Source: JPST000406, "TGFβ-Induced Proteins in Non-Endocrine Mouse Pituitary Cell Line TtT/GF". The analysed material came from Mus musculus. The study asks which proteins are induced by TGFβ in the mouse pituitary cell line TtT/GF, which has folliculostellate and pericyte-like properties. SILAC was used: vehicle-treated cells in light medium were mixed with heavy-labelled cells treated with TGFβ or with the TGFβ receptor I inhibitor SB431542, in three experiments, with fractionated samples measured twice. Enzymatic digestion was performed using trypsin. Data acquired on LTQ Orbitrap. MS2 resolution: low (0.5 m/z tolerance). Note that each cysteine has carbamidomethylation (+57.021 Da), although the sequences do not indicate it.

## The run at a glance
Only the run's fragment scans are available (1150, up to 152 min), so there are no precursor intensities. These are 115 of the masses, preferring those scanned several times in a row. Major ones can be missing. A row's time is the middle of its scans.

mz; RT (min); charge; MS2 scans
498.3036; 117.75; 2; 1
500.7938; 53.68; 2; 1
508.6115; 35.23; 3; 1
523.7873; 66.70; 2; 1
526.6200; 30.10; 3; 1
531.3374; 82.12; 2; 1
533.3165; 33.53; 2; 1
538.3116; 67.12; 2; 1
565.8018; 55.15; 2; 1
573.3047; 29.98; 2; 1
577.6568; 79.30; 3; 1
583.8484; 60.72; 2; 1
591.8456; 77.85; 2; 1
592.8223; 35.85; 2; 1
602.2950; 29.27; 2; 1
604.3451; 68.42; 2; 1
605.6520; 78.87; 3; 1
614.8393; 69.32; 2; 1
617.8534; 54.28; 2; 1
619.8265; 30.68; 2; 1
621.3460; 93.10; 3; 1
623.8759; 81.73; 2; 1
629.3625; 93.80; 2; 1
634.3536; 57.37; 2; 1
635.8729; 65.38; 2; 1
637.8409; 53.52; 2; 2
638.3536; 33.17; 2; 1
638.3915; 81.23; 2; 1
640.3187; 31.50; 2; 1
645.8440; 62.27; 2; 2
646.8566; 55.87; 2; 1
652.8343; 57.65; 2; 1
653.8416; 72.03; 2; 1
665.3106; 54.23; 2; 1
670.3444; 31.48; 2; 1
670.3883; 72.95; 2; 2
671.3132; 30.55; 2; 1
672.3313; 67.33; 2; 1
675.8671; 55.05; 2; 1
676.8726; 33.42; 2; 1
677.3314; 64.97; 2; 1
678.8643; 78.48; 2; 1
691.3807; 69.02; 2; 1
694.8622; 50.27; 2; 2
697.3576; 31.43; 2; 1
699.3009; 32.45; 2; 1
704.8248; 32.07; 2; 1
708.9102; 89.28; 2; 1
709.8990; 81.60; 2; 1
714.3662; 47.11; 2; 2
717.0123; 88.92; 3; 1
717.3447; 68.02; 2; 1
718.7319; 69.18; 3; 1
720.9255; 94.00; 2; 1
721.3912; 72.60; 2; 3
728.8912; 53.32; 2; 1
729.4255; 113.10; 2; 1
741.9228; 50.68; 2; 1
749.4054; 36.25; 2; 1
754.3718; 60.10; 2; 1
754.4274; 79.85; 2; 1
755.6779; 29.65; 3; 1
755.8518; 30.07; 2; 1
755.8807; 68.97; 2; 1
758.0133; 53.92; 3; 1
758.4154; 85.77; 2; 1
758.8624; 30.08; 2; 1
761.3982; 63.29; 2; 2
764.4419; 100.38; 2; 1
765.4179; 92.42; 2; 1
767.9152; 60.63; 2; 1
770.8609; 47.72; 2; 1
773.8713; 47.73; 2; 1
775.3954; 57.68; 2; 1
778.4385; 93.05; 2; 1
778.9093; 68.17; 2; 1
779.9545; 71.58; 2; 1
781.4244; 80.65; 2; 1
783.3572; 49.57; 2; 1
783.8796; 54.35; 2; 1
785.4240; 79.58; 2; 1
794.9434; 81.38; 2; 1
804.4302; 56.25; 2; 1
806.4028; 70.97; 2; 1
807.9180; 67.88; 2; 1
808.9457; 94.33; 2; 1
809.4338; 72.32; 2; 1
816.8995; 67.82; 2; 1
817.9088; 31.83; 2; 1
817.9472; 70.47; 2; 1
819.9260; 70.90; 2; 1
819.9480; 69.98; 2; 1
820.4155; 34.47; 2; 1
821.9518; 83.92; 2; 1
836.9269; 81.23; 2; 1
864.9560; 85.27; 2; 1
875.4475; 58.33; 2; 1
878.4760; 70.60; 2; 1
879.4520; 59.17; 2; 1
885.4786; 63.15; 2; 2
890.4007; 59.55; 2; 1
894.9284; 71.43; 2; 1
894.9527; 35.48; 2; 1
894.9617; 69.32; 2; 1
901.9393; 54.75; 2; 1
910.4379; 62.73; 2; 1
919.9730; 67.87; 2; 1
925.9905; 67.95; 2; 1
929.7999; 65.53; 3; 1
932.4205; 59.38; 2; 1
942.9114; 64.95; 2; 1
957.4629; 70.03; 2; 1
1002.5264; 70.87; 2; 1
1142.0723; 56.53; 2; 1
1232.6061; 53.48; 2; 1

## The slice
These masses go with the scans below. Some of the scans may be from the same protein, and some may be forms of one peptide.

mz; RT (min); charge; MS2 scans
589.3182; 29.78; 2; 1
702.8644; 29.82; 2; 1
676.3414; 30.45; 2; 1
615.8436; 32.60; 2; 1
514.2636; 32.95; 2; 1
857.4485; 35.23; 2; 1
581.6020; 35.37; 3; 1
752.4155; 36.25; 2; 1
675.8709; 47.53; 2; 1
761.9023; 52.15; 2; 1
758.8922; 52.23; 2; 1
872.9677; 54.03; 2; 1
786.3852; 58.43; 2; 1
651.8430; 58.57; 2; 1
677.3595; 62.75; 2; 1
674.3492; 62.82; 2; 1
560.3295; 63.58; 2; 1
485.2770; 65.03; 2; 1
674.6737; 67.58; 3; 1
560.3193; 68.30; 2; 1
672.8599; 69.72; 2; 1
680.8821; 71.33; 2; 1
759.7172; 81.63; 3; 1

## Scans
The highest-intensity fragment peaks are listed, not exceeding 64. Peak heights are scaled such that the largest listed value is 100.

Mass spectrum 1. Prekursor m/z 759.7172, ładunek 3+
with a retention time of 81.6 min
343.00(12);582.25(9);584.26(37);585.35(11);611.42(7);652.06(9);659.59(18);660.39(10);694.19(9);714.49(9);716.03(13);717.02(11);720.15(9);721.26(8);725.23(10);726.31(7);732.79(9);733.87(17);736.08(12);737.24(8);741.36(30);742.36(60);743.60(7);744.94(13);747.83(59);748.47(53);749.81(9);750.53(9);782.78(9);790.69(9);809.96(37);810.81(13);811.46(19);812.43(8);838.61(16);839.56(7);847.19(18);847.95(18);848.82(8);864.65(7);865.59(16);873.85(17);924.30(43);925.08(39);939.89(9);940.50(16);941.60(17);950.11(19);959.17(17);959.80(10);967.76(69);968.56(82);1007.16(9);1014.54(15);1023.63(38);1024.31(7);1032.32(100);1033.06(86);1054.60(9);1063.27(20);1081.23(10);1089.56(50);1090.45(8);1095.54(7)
Call: VNESTQNWHQLENIGNFIK[+6.0201]
Reliability: 99%
Protein: Calponin-1 (Cnn1, Q08091)
Ion assignments: 343.00 -> b3; 584.26 -> y5; 585.35 -> y5 M+1; 733.87 -> b12++; 809.96 -> y13++; 811.46 -> y7; 812.43 -> y7 M+1; 838.61 -> b14-H2O++; 873.85 -> y14++; 940.50 -> y8; 967.76 -> y16++; 1032.32 -> y17++; 1063.27 -> b18++; 1089.56 -> y18++

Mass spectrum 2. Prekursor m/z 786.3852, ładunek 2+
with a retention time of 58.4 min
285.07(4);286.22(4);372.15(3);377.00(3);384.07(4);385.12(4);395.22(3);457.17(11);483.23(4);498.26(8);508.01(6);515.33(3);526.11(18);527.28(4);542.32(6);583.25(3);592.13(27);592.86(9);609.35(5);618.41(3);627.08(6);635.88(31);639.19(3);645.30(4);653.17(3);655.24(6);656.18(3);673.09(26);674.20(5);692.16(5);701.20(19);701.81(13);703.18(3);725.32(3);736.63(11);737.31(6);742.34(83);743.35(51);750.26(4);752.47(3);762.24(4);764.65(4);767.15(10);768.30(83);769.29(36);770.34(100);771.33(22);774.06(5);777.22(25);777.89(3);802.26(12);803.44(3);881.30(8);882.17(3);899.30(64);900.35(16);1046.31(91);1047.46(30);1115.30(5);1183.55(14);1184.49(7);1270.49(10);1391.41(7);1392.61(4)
Call: VAMSHFEPSEYIR[+6.0201]
Reliability: 99%
Protein: Aconitate hydratase, mitochondrial (Aco2, Q99KI0)
Ion assignments: 457.17 -> y3; 498.26 -> a5; 526.11 -> b5; 527.28 -> b5 M+1; 592.13 -> y9++; 635.88 -> y10++; 673.09 -> y5 or b6; 701.20 -> y11++; 736.63 -> y12++; 770.34 -> y6; 771.33 -> y6 M+1; 777.22 -> precursor-H2O++; 802.26 -> b7; 803.44 -> b7 M+1; 899.30 -> y7; 900.35 -> y7 M+1; 1046.31 -> y8; 1047.46 -> y8 M+1; 1115.30 -> b10; 1183.55 -> y9; 1184.49 -> y9 M+1; 1270.49 -> y10; 1391.41 -> b12

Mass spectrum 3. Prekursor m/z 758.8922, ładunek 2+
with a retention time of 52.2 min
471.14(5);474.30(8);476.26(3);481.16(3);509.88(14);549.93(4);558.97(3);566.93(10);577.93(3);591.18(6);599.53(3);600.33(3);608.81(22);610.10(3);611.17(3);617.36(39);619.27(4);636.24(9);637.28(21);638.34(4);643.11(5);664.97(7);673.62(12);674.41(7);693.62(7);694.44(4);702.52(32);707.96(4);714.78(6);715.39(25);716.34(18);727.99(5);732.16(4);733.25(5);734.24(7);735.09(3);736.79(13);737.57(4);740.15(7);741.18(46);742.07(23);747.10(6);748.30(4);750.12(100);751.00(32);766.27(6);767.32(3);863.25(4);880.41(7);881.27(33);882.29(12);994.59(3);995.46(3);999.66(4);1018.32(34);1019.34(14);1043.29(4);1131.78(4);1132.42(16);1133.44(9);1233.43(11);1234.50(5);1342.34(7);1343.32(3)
Call: IGITNHDEYSLVR
Reliability: 99%
Protein: Talin-1 (Tln1, P26039)
Ion assignments: 471.14 -> a5; 474.30 -> y4; 481.16 -> b5-H2O; 509.88 -> y8++; 566.93 -> y9++; 617.36 -> y10++; 636.24 -> b6; 637.28 -> y5; 638.34 -> y5 M+1; 673.62 -> y11++; 702.52 -> y12++; 733.25 -> b7-H2O; 734.24 -> b7-NH3; 735.09 -> b7-NH3 M+1; 750.12 -> precursor-H2O++; 766.27 -> y6; 767.32 -> y6 M+1; 880.41 -> b8; 881.27 -> y7; 882.29 -> y7 M+1; 1018.32 -> y8; 1019.34 -> y8 M+1; 1043.29 -> b9; 1132.42 -> y9; 1133.44 -> y9 M+1; 1233.43 -> y10; 1234.50 -> y10 M+1

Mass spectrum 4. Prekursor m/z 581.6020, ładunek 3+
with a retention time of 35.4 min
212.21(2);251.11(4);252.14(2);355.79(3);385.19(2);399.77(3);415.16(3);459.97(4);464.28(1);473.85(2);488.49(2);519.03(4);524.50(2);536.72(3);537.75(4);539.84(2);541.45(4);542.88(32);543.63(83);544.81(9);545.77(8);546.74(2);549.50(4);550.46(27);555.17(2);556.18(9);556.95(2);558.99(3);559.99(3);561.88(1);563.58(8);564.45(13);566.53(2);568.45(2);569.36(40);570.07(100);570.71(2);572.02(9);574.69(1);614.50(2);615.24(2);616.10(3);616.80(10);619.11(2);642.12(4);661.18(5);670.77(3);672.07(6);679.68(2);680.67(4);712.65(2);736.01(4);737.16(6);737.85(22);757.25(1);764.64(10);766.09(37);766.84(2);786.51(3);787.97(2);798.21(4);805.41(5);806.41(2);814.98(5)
Call: NPGNQAAYEHFETMK[+6.0201]
Reliability: 99%
Protein: Vinculin (Vcl, Q64727)
Ion assignments: 251.11 -> b3-H2O; 543.63 -> y14+++; 564.45 -> b6-H2O; 616.80 -> y10++; 737.85 -> y12++; 766.09 -> y13++; 814.98 -> y14++

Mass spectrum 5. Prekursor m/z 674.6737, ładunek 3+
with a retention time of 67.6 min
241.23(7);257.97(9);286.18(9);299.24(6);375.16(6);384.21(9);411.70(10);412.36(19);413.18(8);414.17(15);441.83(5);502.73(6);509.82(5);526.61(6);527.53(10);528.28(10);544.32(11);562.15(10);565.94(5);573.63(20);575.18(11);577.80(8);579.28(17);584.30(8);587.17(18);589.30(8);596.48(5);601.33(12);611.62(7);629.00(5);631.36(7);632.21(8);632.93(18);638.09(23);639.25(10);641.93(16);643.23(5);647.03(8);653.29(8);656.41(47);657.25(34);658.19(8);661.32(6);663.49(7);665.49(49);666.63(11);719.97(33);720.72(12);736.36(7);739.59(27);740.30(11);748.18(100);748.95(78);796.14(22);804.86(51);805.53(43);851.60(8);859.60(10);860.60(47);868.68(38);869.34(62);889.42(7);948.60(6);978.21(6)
Call: VWQLGSSSPNFTLEGHEK[+6.0201]
Reliability: 90%
Protein: Coatomer subunit beta' (Copb2, O55029)
Ion assignments: 286.18 -> b2; 414.17 -> b3; 584.30 -> b5; 589.30 -> y10++; 632.93 -> y11++; 641.93 -> y17+++; 719.97 -> y13++; 748.18 -> y14++; 804.86 -> y15++; 869.34 -> y16++; 948.60 -> y8-H2O

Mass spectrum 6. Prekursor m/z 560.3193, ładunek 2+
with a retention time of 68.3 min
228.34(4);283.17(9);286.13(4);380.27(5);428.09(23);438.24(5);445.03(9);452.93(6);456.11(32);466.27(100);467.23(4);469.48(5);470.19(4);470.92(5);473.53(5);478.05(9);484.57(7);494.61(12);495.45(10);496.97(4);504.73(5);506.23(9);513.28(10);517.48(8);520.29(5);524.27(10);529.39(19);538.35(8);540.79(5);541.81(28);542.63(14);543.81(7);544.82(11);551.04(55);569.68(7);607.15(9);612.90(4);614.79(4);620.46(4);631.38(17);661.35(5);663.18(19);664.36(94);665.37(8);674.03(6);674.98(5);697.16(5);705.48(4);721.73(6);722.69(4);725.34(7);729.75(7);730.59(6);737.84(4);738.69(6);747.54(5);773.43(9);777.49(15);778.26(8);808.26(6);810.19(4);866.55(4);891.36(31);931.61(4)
Call: MGPGIGAILER[+6.0201]
Reliability: 99%
Protein: Myelin expression factor 2 (Myef2, Q8C854)
Ion assignments: 286.13 -> b3; 438.24 -> b5-H2O; 456.11 -> b5; 466.27 -> y9++; 494.61 -> y10++; 513.28 -> b6; 551.04 -> precursor-H2O++; 607.15 -> y5; 664.36 -> y6; 665.37 -> y6 M+1; 777.49 -> y7; 931.61 -> y9

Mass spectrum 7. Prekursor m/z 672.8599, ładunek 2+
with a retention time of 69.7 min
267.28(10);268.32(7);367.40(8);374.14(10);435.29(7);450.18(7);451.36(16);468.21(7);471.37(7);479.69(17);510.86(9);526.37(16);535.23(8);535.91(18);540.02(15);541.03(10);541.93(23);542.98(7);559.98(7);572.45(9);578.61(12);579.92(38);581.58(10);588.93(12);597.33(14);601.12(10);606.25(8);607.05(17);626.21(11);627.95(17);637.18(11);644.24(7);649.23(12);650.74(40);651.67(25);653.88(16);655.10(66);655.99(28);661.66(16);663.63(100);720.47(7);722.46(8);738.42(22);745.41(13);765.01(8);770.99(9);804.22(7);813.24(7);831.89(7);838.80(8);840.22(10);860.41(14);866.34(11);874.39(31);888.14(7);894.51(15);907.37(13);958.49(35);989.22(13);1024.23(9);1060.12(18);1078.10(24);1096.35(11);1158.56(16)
Call: SVFTTAASELANK[+6.0201]
Reliability: 98%
Protein: E3 SUMO-protein ligase RanBP2 (Ranbp2, Q9ERU9)
Ion assignments: 267.28 -> y2; 435.29 -> b4; 451.36 -> y4; 535.91 -> b5; 579.92 -> y11++ or y5; 607.05 -> b6; 649.23 -> y6-H2O; 663.63 -> precursor-H2O++; 738.42 -> y7; 989.22 -> b10-H2O; 1158.56 -> y11

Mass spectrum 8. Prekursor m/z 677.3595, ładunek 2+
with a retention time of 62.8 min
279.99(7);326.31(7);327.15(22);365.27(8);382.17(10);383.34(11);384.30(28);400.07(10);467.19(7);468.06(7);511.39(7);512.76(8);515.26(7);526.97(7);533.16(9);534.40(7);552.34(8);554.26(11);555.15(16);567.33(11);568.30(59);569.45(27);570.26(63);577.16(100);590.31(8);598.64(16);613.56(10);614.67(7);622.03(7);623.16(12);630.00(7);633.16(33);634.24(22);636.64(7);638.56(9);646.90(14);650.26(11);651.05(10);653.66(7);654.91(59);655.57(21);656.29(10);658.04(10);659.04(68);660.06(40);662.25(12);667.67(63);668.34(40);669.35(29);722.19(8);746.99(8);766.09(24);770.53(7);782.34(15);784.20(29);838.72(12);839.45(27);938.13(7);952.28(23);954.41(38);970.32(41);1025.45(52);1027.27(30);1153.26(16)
Call: SIQADGLVWGSSK[+6.0201]
Reliability: 99%
Protein: Elongation factor 1-beta (Eef1b, O70251)
Ion assignments: 327.15 -> y3; 382.17 -> b4-H2O; 384.30 -> y4; 400.07 -> b4; 515.26 -> b5; 552.34 -> y5-H2O; 554.26 -> b6-H2O; 555.15 -> b6-NH3; 570.26 -> y5; 577.16 -> y11++; 668.34 -> precursor-H2O++; 782.34 -> y7; 784.20 -> b8; 839.45 -> y8; 952.28 -> b9-H2O; 954.41 -> y9; 970.32 -> b9; 1025.45 -> y10; 1027.27 -> b10

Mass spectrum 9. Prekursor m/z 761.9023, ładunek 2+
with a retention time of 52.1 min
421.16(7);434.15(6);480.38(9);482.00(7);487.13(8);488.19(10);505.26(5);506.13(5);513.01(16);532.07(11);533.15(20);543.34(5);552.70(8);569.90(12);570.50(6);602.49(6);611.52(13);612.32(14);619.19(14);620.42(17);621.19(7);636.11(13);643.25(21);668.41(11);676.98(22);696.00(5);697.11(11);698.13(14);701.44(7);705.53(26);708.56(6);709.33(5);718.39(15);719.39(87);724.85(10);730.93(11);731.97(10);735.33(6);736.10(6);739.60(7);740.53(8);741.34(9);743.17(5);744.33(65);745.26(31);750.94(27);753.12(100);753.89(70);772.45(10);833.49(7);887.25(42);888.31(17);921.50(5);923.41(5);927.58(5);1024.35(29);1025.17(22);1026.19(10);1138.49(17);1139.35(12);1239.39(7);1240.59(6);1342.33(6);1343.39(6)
Relative to scan 3, this peptide measures about 6.02 Da heavier. Shared peaks include that scan's b6. Moved by the same mass: that scan's y4 to 480.38, y5 to 643.25, y6 to 772.45, y7 to 887.25, y8 to 1024.35.
Call: IGITNHDEYSLVR[+6.0201]
Reliability: 99%
Protein: Talin-1 (Tln1, P26039)
Ion assignments: 480.38 -> y4; 482.00 -> b5-NH3; 569.90 -> y9++; 619.19 -> b6-NH3; 620.42 -> y10++; 636.11 -> b6; 643.25 -> y5; 676.98 -> y11++; 705.53 -> y12++; 753.12 -> precursor-H2O++; 772.45 -> y6; 887.25 -> y7; 888.31 -> y7 M+1; 1024.35 -> y8; 1025.17 -> y8 M+1; 1138.49 -> y9; 1139.35 -> y9 M+1; 1239.39 -> y10; 1342.33 -> b12

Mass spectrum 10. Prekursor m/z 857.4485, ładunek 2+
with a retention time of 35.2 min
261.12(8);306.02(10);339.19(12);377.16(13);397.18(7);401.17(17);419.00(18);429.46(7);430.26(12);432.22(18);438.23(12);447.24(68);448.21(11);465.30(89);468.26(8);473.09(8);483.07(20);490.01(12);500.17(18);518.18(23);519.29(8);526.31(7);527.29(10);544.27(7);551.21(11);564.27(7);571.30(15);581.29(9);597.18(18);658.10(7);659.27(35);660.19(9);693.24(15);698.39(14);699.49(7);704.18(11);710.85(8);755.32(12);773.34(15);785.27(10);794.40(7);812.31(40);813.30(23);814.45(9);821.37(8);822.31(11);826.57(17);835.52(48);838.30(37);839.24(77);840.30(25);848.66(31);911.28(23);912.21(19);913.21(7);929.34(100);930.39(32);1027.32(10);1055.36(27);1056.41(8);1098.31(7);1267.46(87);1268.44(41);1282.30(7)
Call: TITVALADGGRPDNTGR
Reliability: 80%
Ion assignments: 397.18 -> b4-H2O; 447.24 -> y4; 448.21 -> y4 M+1; 465.30 -> y9++; 468.26 -> b5-H2O; 544.27 -> y5-H2O; 571.30 -> a6; 581.29 -> b6-H2O; 659.27 -> y6; 660.19 -> y6 M+1; 785.27 -> b8; 848.66 -> precursor-H2O++; 911.28 -> y9-H2O; 929.34 -> y9; 930.39 -> y9 M+1; 1027.32 -> y10-NH3; 1055.36 -> b11; 1056.41 -> b11 M+1; 1098.31 -> y11-NH3; 1267.46 -> b13; 1268.44 -> b13 M+1

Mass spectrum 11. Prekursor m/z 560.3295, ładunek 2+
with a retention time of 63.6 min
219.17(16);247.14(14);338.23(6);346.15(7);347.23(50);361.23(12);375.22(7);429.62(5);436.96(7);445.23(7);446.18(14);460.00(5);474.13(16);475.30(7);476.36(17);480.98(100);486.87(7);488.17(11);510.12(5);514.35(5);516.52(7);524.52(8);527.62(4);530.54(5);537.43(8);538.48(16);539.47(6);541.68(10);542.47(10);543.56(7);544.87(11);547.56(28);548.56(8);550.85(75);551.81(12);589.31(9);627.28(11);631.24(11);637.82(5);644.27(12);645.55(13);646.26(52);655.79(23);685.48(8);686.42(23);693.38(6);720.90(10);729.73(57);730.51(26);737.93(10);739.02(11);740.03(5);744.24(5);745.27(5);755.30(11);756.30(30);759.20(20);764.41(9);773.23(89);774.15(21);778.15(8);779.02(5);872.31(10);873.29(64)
Call: FVNLGIEPPK[+6.0201]
Reliability: 99%
Protein: 26S proteasome regulatory subunit 7 (Psmc2, P46471)
Ion assignments: 219.17 -> a2; 247.14 -> b2; 347.23 -> y3; 361.23 -> b3; 446.18 -> a4; 474.13 -> b4; 475.30 -> b4 M+1; 476.36 -> y4; 486.87 -> y9++; 550.85 -> precursor-H2O++; 589.31 -> y5; 627.28 -> b6-NH3; 644.27 -> b6; 646.26 -> y6; 755.30 -> b7-H2O; 756.30 -> b7-NH3; 759.20 -> y7; 773.23 -> b7; 774.15 -> b7 M+1; 873.29 -> y8

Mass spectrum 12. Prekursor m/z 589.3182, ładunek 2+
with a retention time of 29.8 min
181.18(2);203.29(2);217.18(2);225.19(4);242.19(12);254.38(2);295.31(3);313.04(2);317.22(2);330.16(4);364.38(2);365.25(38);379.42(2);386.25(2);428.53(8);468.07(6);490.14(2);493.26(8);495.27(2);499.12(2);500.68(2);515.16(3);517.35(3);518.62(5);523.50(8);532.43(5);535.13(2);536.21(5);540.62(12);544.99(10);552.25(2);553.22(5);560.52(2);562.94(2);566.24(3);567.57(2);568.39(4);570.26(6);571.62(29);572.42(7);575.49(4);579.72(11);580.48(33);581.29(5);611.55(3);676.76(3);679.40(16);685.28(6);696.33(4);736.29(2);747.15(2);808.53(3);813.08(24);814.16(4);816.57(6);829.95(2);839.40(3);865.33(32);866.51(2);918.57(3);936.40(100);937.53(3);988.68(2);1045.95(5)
Call: IQAGEVSQPSR[+6.0201]
Reliability: 99%
Protein: Partner of Y14 and mago (Pym1, Q8CHP5)
Ion assignments: 181.18 -> y1; 225.19 -> b2-NH3; 242.19 -> b2; 313.04 -> b3; 365.25 -> y3; 493.26 -> y4; 570.26 -> a6; 679.40 -> y6; 685.28 -> b7; 808.53 -> y7; 865.33 -> y8; 866.51 -> y8 M+1; 918.57 -> y9-H2O; 936.40 -> y9; 937.53 -> y9 M+1

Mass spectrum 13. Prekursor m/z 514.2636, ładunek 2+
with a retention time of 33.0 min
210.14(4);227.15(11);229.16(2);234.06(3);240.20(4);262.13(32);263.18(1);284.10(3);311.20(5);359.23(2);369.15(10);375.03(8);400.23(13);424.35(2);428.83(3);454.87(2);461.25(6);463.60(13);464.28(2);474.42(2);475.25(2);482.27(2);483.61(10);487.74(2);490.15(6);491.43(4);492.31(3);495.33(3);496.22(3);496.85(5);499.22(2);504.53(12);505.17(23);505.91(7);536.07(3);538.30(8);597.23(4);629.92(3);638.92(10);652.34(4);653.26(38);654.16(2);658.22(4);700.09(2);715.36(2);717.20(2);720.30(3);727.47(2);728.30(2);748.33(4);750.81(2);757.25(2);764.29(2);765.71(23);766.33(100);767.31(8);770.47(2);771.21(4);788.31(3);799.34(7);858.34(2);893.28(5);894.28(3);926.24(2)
Call: TCLDNLASK[+6.0201]
Reliability: 99%
Protein: Ras GTPase-activating-like protein IQGAP1 (Iqgap1, Q9JKF1)
Ion assignments: 234.06 -> a2; 240.20 -> y2; 262.13 -> b2; 311.20 -> y3; 375.03 -> b3; 424.35 -> y4; 463.60 -> y8++; 490.15 -> b4; 505.17 -> precursor-H2O++; 538.30 -> y5; 653.26 -> y6; 654.16 -> y6 M+1; 717.20 -> b6; 748.33 -> y7-H2O; 766.33 -> y7; 767.31 -> y7 M+1; 771.21 -> b7-NH3; 788.31 -> b7

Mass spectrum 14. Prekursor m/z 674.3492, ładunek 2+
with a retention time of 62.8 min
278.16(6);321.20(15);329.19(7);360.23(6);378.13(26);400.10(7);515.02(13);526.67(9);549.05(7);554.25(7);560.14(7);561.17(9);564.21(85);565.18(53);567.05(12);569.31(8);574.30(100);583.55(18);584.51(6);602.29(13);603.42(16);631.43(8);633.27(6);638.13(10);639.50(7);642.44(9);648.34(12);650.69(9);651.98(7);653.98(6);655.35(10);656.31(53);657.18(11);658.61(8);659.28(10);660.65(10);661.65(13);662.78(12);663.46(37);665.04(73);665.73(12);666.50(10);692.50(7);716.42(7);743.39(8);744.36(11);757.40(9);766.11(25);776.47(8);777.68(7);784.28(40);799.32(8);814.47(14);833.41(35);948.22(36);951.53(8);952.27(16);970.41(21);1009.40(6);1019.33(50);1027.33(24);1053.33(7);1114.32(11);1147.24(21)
Against scan 8, the neutral mass is about 6.02 Da lighter. Recurring here: scan 8's b4, b5, b8, b9 and b10. Shifted by that mass: scan 8's y3 to 321.20, y4 to 378.13, y5 to 564.21, y7 to 776.47, y8 to 833.41.
Call: SIQADGLVWGSSK
Reliability: 99%
Protein: Elongation factor 1-beta (Eef1b, O70251)
Ion assignments: 321.20 -> y3; 329.19 -> b3; 360.23 -> y4-H2O; 378.13 -> y4; 400.10 -> b4; 515.02 -> b5; 554.25 -> b6-H2O; 564.21 -> y5; 574.30 -> y11++; 663.46 -> y6; 665.04 -> precursor-H2O++; 776.47 -> y7; 784.28 -> b8; 833.41 -> y8; 948.22 -> y9; 952.27 -> b9-H2O; 970.41 -> b9; 1009.40 -> b10-H2O; 1019.33 -> y10; 1027.33 -> b10; 1114.32 -> b11; 1147.24 -> y11

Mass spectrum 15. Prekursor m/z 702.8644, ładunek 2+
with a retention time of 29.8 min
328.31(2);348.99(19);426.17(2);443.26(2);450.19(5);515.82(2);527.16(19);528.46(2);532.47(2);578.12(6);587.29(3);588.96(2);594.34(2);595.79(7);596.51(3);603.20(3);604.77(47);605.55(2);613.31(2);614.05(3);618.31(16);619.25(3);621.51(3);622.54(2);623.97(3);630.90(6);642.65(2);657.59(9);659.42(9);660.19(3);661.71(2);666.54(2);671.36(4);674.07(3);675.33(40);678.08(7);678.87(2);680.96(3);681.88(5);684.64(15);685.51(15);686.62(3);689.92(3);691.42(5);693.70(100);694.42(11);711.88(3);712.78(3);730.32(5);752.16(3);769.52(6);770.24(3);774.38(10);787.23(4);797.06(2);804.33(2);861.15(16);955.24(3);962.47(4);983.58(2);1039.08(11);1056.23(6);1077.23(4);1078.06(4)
Call: QAQDTSVGPATPAR[+6.0201]
Reliability: 99%
Protein: Receptor-interacting serine/threonine-protein kinase 3 (Ripk3, Q9QZL0)
Ion assignments: 348.99 -> y3; 450.19 -> y4; 527.16 -> b5-NH3; 614.05 -> b6-NH3; 618.31 -> y6; 619.25 -> y6 M+1; 675.33 -> y7; 693.70 -> precursor-H2O++; 730.32 -> b7; 770.24 -> b8-NH3; 774.38 -> y8; 787.23 -> b8; 861.15 -> y9; 955.24 -> b10; 962.47 -> y10; 1056.23 -> b11

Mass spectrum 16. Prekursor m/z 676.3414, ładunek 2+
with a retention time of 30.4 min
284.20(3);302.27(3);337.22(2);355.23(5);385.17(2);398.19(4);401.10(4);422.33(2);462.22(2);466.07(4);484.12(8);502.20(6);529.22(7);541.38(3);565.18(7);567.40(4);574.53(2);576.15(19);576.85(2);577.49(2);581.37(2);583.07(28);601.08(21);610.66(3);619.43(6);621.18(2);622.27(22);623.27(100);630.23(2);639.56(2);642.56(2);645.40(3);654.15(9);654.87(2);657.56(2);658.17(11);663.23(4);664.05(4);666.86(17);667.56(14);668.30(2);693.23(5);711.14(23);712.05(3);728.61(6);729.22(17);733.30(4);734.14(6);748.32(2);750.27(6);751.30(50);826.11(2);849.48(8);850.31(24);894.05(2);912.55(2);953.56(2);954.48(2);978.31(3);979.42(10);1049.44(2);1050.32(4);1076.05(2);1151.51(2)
Call: TVTAEVQPQCGR[+6.0201]
Reliability: 99%
Protein: Prolyl 3-hydroxylase 1 (P3h1, Q3V1T4)
Ion assignments: 284.20 -> b3-H2O; 302.27 -> b3; 355.23 -> b4-H2O; 398.19 -> y3; 484.12 -> b5-H2O; 502.20 -> b5; 576.15 -> y10++; 623.27 -> y5; 667.56 -> precursor-H2O++; 729.22 -> b7; 733.30 -> y6-H2O; 751.30 -> y6; 850.31 -> y7; 954.48 -> b9; 979.42 -> y8

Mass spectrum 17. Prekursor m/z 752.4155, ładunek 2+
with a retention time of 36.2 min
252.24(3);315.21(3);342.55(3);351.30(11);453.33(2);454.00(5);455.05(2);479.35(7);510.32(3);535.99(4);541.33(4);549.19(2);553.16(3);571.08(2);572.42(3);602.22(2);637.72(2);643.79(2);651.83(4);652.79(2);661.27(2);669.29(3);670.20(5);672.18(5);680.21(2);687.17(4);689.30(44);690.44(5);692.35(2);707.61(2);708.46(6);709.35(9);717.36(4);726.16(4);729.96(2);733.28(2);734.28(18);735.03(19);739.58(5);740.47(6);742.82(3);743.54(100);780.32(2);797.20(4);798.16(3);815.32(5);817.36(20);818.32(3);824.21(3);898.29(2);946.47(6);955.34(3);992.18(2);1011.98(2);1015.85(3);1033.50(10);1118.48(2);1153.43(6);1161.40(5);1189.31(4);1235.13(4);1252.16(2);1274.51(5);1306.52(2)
Call: QTLQSEQPLQVAR[+6.0201]
Reliability: 99%
Protein: 26S proteasome regulatory subunit 7 (Psmc2, P46471)
Ion assignments: 252.24 -> y2; 315.21 -> a3; 351.30 -> y3; 454.00 -> b4-NH3; 479.35 -> y4; 669.29 -> b6-H2O; 670.20 -> b6-NH3; 687.17 -> b6; 689.30 -> y6; 690.44 -> y6 M+1; 743.54 -> precursor-H2O++; 797.20 -> b7-H2O; 815.32 -> b7; 817.36 -> y7; 818.32 -> y7 M+1; 946.47 -> y8; 1033.50 -> y9; 1153.43 -> b10; 1161.40 -> y10; 1274.51 -> y11; 1306.52 -> b12-NH3

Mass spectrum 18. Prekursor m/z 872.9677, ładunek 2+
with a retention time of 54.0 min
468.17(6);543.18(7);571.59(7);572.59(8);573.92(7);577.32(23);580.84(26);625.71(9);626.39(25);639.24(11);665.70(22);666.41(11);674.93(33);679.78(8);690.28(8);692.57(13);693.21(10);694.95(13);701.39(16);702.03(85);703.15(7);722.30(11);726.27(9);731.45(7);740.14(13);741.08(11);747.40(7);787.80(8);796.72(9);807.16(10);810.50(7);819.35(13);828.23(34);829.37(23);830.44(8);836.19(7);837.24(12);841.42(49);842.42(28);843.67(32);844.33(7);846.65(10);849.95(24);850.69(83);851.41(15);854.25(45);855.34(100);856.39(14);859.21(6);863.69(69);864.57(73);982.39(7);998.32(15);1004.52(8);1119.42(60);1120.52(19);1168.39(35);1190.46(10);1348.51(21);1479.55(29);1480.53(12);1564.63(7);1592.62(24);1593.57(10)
Call: TSILR[+6.0201]PGGSEDASAMLK[+6.0201]
Reliability: 99%
Protein: Thimet oligopeptidase (Thop1, Q8C1A5)
Ion assignments: 468.17 -> y4; 577.32 -> b5; 626.39 -> y6; 639.24 -> b13++; 665.70 -> y13++ or b14-H2O++; 674.93 -> b14++; 722.30 -> y14++; 731.45 -> b7; 796.72 -> b16++; 863.69 -> precursor-H2O++; 1004.52 -> b10; 1119.42 -> b11; 1120.52 -> b11 M+1; 1168.39 -> y12; 1190.46 -> b12; 1348.51 -> b14; 1479.55 -> b15; 1480.53 -> b15 M+1; 1564.63 -> a16; 1592.62 -> b16; 1593.57 -> b16 M+1

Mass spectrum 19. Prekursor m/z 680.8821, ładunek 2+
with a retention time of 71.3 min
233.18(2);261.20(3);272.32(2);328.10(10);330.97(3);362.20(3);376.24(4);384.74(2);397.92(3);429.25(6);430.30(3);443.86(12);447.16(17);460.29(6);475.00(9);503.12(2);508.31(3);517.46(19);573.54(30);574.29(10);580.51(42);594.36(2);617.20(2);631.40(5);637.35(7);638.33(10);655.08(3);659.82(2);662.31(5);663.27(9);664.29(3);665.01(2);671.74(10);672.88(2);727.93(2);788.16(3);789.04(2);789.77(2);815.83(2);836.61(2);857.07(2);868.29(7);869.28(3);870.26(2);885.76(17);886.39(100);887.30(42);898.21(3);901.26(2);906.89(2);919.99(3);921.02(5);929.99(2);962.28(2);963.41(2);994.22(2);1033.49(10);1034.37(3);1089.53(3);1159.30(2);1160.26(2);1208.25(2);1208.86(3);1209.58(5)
Call: VDLFPTDIGLHK[+6.0201]
Reliability: 99%
Protein: Protein-glutamine gamma-glutamyltransferase 2 (Tgm2, P21981)
Ion assignments: 328.10 -> b3; 443.86 -> y8++; 447.16 -> a4; 460.29 -> y4; 475.00 -> b4; 517.46 -> y9++; 574.29 -> y10++; 631.40 -> y11++; 671.74 -> precursor-H2O++; 788.16 -> b7; 868.29 -> y8-H2O; 869.28 -> y8-H2O M+1; 886.39 -> y8; 887.30 -> y8 M+1; 901.26 -> b8; 1033.49 -> y9; 1034.37 -> y9 M+1

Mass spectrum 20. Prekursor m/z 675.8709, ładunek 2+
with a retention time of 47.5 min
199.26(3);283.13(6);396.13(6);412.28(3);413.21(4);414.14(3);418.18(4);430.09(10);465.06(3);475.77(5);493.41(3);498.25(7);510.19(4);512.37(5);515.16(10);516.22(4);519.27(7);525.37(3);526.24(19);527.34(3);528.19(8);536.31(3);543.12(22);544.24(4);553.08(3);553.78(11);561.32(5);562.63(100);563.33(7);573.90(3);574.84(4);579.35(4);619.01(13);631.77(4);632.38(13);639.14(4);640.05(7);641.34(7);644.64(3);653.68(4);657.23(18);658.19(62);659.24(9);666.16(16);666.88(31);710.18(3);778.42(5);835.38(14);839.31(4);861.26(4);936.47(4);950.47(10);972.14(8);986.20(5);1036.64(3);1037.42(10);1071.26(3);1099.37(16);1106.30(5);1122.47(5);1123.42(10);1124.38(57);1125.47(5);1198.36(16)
Call: LISSDGHEFIVK[+6.0201]
Reliability: 99%
Protein: Elongin-C (Eloc, P83940)
Ion assignments: 418.18 -> y7++; 475.77 -> y8++; 498.25 -> b5-H2O; 512.37 -> y4; 519.27 -> y9++; 553.78 -> y10-H2O++; 562.63 -> y10++; 641.34 -> y5; 666.88 -> precursor-H2O++; 710.18 -> b7; 778.42 -> y6; 835.38 -> y7; 839.31 -> b8; 950.47 -> y8; 986.20 -> b9; 1037.42 -> y9; 1099.37 -> b10; 1124.38 -> y10; 1125.47 -> y10 M+1; 1198.36 -> b11

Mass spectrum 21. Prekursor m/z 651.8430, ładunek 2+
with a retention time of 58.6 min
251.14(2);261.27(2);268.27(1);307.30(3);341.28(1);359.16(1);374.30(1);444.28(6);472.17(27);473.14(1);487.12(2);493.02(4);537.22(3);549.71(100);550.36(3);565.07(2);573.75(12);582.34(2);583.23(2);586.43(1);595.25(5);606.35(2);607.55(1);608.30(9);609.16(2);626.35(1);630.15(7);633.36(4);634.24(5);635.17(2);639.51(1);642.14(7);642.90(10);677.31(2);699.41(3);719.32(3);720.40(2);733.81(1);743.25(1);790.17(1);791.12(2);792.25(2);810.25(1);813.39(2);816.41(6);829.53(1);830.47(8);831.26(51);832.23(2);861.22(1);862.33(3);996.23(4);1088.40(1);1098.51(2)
Call: GFPGLPGPSGEPGK[+6.0201]
Reliability: 85%
Protein: Collagen alpha-1(I) chain (Col1a1, P11087) (or a close relative)
Ion assignments: 307.30 -> y3; 444.28 -> a5; 472.17 -> b5; 473.14 -> b5 M+1; 493.02 -> y5; 549.71 -> y12++; 608.30 -> b7-H2O; 609.16 -> b7-H2O M+1; 642.90 -> precursor-H2O++; 677.31 -> y7; 831.26 -> y9; 832.23 -> y9 M+1; 996.23 -> b11; 1098.51 -> y12

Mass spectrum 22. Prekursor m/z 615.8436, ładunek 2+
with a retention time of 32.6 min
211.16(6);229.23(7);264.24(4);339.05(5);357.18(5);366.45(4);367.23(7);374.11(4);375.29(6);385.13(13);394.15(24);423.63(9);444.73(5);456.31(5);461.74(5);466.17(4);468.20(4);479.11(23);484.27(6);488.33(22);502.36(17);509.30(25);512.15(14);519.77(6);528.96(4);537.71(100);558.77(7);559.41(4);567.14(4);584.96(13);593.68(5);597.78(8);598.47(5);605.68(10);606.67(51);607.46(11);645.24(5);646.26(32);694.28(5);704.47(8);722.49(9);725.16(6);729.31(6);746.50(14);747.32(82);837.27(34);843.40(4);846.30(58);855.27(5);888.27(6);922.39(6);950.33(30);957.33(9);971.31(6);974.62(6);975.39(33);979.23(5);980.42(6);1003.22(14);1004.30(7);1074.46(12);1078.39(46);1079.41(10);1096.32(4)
Call: GVVEVTHDLQK[+6.0201]
Reliability: 99%
Protein: Serpin H1 (Serpinh1, P19324)
Ion assignments: 357.18 -> a4; 374.11 -> y6++; 385.13 -> b4; 394.15 -> y3; 423.63 -> y7++; 466.17 -> b5-H2O; 479.11 -> y8-H2O++; 484.27 -> b5; 488.33 -> y8++; 509.30 -> y4; 537.71 -> y9++; 567.14 -> b6-H2O; 606.67 -> precursor-H2O++; 646.26 -> y5; 694.28 -> a7; 729.31 -> y6-H2O; 747.32 -> y6; 837.27 -> b8; 846.30 -> y7; 922.39 -> a9; 950.33 -> b9; 957.33 -> y8-H2O; 975.39 -> y8; 1074.46 -> y9; 1078.39 -> b10; 1079.41 -> b10 M+1

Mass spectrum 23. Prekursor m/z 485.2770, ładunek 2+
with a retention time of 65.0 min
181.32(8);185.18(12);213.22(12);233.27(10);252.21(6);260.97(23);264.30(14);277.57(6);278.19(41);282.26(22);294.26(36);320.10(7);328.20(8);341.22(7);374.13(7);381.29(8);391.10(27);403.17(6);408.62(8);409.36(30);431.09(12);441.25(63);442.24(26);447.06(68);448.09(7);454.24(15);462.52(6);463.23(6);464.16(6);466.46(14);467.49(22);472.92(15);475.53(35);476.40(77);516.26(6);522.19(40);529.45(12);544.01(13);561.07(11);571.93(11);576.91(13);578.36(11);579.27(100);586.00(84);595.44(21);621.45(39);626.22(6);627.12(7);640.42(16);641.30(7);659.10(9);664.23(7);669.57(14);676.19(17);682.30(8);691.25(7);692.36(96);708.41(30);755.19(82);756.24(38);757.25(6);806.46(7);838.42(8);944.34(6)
Call: YNLGLDLR[+6.0201]
Reliability: 99%
Protein: Glutamate dehydrogenase 1, mitochondrial (Glud1, P26443)
Ion assignments: 181.32 -> y1; 260.97 -> b2-NH3; 278.19 -> b2; 294.26 -> y2; 374.13 -> b3-NH3; 391.10 -> b3; 409.36 -> y3; 431.09 -> b4-NH3; 476.40 -> precursor-H2O++; 522.19 -> y4; 579.27 -> y5; 659.10 -> b6-NH3; 676.19 -> b6; 692.36 -> y6; 806.46 -> y7

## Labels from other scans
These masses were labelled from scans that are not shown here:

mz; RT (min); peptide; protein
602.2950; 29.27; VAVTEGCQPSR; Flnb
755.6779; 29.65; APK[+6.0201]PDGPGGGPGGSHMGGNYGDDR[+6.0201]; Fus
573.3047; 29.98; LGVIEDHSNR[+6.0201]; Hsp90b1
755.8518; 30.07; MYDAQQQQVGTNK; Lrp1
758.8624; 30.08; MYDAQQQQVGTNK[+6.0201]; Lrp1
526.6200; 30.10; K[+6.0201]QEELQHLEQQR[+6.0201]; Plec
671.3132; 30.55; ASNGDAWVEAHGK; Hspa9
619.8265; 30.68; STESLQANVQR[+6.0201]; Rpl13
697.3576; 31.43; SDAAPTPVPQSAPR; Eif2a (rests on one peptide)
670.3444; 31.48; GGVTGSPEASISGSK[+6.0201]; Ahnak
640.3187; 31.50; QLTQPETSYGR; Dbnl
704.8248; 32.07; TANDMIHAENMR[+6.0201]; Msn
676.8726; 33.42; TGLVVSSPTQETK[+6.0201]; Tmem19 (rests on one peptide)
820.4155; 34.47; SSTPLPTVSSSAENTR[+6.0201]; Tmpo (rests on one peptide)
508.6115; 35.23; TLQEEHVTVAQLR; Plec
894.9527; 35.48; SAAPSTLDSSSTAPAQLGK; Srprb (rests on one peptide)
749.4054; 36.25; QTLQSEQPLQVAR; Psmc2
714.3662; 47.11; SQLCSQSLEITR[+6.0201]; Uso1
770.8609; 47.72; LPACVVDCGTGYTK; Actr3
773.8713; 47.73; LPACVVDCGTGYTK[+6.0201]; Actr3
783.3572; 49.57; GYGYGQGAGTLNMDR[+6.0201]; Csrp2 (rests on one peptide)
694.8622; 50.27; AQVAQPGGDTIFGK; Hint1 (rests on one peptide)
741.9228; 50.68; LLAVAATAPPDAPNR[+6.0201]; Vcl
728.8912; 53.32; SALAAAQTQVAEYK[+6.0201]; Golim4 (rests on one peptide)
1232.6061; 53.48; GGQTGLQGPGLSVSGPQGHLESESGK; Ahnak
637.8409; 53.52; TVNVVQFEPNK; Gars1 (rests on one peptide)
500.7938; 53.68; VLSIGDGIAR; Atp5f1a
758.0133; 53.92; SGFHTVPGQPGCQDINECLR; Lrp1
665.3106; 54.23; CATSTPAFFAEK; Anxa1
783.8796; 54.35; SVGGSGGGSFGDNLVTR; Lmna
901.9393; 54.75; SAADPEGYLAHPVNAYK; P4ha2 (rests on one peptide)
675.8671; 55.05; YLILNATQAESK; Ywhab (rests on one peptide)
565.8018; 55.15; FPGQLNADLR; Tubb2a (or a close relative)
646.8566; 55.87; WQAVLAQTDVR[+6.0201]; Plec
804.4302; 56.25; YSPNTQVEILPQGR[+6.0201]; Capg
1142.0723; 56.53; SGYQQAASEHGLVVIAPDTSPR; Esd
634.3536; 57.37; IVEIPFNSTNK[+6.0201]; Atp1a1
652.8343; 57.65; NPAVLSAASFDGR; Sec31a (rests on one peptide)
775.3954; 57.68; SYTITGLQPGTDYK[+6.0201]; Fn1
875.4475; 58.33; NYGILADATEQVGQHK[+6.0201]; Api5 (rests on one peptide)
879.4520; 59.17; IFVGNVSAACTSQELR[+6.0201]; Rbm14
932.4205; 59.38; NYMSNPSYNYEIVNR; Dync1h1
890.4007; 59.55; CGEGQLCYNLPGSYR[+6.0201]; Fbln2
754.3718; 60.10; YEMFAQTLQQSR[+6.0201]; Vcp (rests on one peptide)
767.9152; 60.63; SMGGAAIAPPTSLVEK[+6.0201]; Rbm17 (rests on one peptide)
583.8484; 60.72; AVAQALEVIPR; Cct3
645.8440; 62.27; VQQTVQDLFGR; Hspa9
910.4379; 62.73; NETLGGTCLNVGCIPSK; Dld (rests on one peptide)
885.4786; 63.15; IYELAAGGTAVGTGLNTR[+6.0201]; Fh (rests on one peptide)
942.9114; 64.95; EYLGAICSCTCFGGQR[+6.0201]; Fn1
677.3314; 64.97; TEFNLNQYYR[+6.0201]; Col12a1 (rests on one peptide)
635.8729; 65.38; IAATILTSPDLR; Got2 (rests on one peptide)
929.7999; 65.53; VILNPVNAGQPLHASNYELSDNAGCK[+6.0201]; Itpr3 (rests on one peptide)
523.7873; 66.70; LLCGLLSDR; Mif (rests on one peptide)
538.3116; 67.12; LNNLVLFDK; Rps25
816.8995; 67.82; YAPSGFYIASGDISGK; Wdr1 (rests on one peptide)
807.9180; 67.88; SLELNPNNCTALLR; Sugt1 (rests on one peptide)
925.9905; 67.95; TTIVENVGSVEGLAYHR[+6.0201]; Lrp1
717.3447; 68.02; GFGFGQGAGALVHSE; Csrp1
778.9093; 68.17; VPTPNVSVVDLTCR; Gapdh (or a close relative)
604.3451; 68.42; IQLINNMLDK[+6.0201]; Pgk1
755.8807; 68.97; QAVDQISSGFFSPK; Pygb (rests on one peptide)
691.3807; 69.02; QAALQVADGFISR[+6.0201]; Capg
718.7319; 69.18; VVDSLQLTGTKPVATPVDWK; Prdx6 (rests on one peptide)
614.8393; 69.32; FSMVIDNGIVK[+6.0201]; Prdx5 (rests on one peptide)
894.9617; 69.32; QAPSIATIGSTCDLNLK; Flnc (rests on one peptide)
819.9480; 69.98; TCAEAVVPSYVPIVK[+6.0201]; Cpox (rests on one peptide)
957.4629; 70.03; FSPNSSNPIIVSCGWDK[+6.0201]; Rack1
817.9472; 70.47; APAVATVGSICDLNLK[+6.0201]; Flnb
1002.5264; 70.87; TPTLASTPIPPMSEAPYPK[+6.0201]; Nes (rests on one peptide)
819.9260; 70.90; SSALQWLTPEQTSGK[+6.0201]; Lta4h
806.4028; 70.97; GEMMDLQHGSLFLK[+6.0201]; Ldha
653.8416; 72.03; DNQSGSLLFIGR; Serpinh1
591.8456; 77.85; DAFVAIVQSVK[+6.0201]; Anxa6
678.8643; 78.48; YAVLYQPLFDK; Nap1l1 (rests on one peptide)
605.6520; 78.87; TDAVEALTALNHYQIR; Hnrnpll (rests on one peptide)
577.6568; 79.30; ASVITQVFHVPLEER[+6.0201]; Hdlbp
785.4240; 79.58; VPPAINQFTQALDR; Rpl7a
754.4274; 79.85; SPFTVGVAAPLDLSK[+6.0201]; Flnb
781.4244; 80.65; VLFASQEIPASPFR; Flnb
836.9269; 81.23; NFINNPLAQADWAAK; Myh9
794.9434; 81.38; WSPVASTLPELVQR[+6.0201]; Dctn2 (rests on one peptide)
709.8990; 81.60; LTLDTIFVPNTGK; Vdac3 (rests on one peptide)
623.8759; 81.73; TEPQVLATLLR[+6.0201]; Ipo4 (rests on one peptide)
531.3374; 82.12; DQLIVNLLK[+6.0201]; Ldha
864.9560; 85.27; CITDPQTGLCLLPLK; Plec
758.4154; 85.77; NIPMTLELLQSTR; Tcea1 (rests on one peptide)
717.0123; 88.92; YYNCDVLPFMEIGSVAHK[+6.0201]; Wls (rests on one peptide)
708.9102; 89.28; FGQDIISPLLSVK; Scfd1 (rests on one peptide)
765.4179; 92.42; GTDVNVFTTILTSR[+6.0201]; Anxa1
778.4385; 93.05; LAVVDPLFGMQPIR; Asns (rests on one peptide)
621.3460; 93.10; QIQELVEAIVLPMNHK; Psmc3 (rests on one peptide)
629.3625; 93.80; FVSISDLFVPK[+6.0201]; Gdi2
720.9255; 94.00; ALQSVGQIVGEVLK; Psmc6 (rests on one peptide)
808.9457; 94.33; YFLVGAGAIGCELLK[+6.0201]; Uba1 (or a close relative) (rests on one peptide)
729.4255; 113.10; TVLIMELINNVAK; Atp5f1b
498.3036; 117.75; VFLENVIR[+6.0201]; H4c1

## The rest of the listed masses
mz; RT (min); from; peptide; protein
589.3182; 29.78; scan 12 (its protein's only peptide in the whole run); IQAGEVSQPSR[+6.0201]; Pym1 (rests on one peptide)
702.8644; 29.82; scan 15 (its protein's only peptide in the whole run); QAQDTSVGPATPAR[+6.0201]; Ripk3 (rests on one peptide)
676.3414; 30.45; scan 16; TVTAEVQPQCGR[+6.0201]; P3h1
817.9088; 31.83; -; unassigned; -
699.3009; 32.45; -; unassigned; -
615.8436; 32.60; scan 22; GVVEVTHDLQK[+6.0201]; Serpinh1
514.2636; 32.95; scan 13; TCLDNLASK[+6.0201]; Iqgap1
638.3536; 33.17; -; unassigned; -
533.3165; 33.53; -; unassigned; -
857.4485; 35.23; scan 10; TITVALADGGRPDNTGR (uncertain); -
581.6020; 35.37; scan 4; NPGNQAAYEHFETMK[+6.0201]; Vcl
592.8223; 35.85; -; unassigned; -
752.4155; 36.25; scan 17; QTLQSEQPLQVAR[+6.0201]; Psmc2
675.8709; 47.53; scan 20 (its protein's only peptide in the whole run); LISSDGHEFIVK[+6.0201]; Eloc (rests on one peptide)
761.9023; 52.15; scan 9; IGITNHDEYSLVR[+6.0201]; Tln1
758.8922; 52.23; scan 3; IGITNHDEYSLVR; Tln1
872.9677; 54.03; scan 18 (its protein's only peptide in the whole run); TSILR[+6.0201]PGGSEDASAMLK[+6.0201]; Thop1 (rests on one peptide)
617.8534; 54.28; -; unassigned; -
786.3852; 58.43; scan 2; VAMSHFEPSEYIR[+6.0201]; Aco2
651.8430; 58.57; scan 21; GFPGLPGPSGEPGK[+6.0201]; Col1a1 (or a close relative)
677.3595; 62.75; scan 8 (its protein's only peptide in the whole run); SIQADGLVWGSSK[+6.0201]; Eef1b (rests on one peptide)
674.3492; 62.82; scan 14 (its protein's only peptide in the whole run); SIQADGLVWGSSK; Eef1b (rests on one peptide)
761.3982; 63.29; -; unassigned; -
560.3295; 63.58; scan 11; FVNLGIEPPK[+6.0201]; Psmc2
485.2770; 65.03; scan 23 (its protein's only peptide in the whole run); YNLGLDLR[+6.0201]; Glud1 (rests on one peptide)
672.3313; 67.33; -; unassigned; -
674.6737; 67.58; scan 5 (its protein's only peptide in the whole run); VWQLGSSSPNFTLEGHEK[+6.0201]; Copb2 (rests on one peptide)
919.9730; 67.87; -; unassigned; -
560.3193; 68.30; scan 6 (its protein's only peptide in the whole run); MGPGIGAILER[+6.0201]; Myef2 (rests on one peptide)
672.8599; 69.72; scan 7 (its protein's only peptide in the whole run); SVFTTAASELANK[+6.0201]; Ranbp2 (rests on one peptide)
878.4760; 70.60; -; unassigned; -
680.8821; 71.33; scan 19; VDLFPTDIGLHK[+6.0201]; Tgm2
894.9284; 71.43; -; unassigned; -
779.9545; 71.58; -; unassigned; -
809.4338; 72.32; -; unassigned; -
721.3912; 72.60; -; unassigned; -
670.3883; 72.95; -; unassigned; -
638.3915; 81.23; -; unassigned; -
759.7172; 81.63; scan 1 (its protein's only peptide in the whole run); VNESTQNWHQLENIGNFIK[+6.0201]; Cnn1 (rests on one peptide)
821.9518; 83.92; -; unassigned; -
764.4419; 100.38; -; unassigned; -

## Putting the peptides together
- Scans 11 and 17: 2 peptides of 26S proteasome regulatory subunit 7 (Psmc2, P46471). These scans cover residues 85-97 and 201-210 of its 433 residues.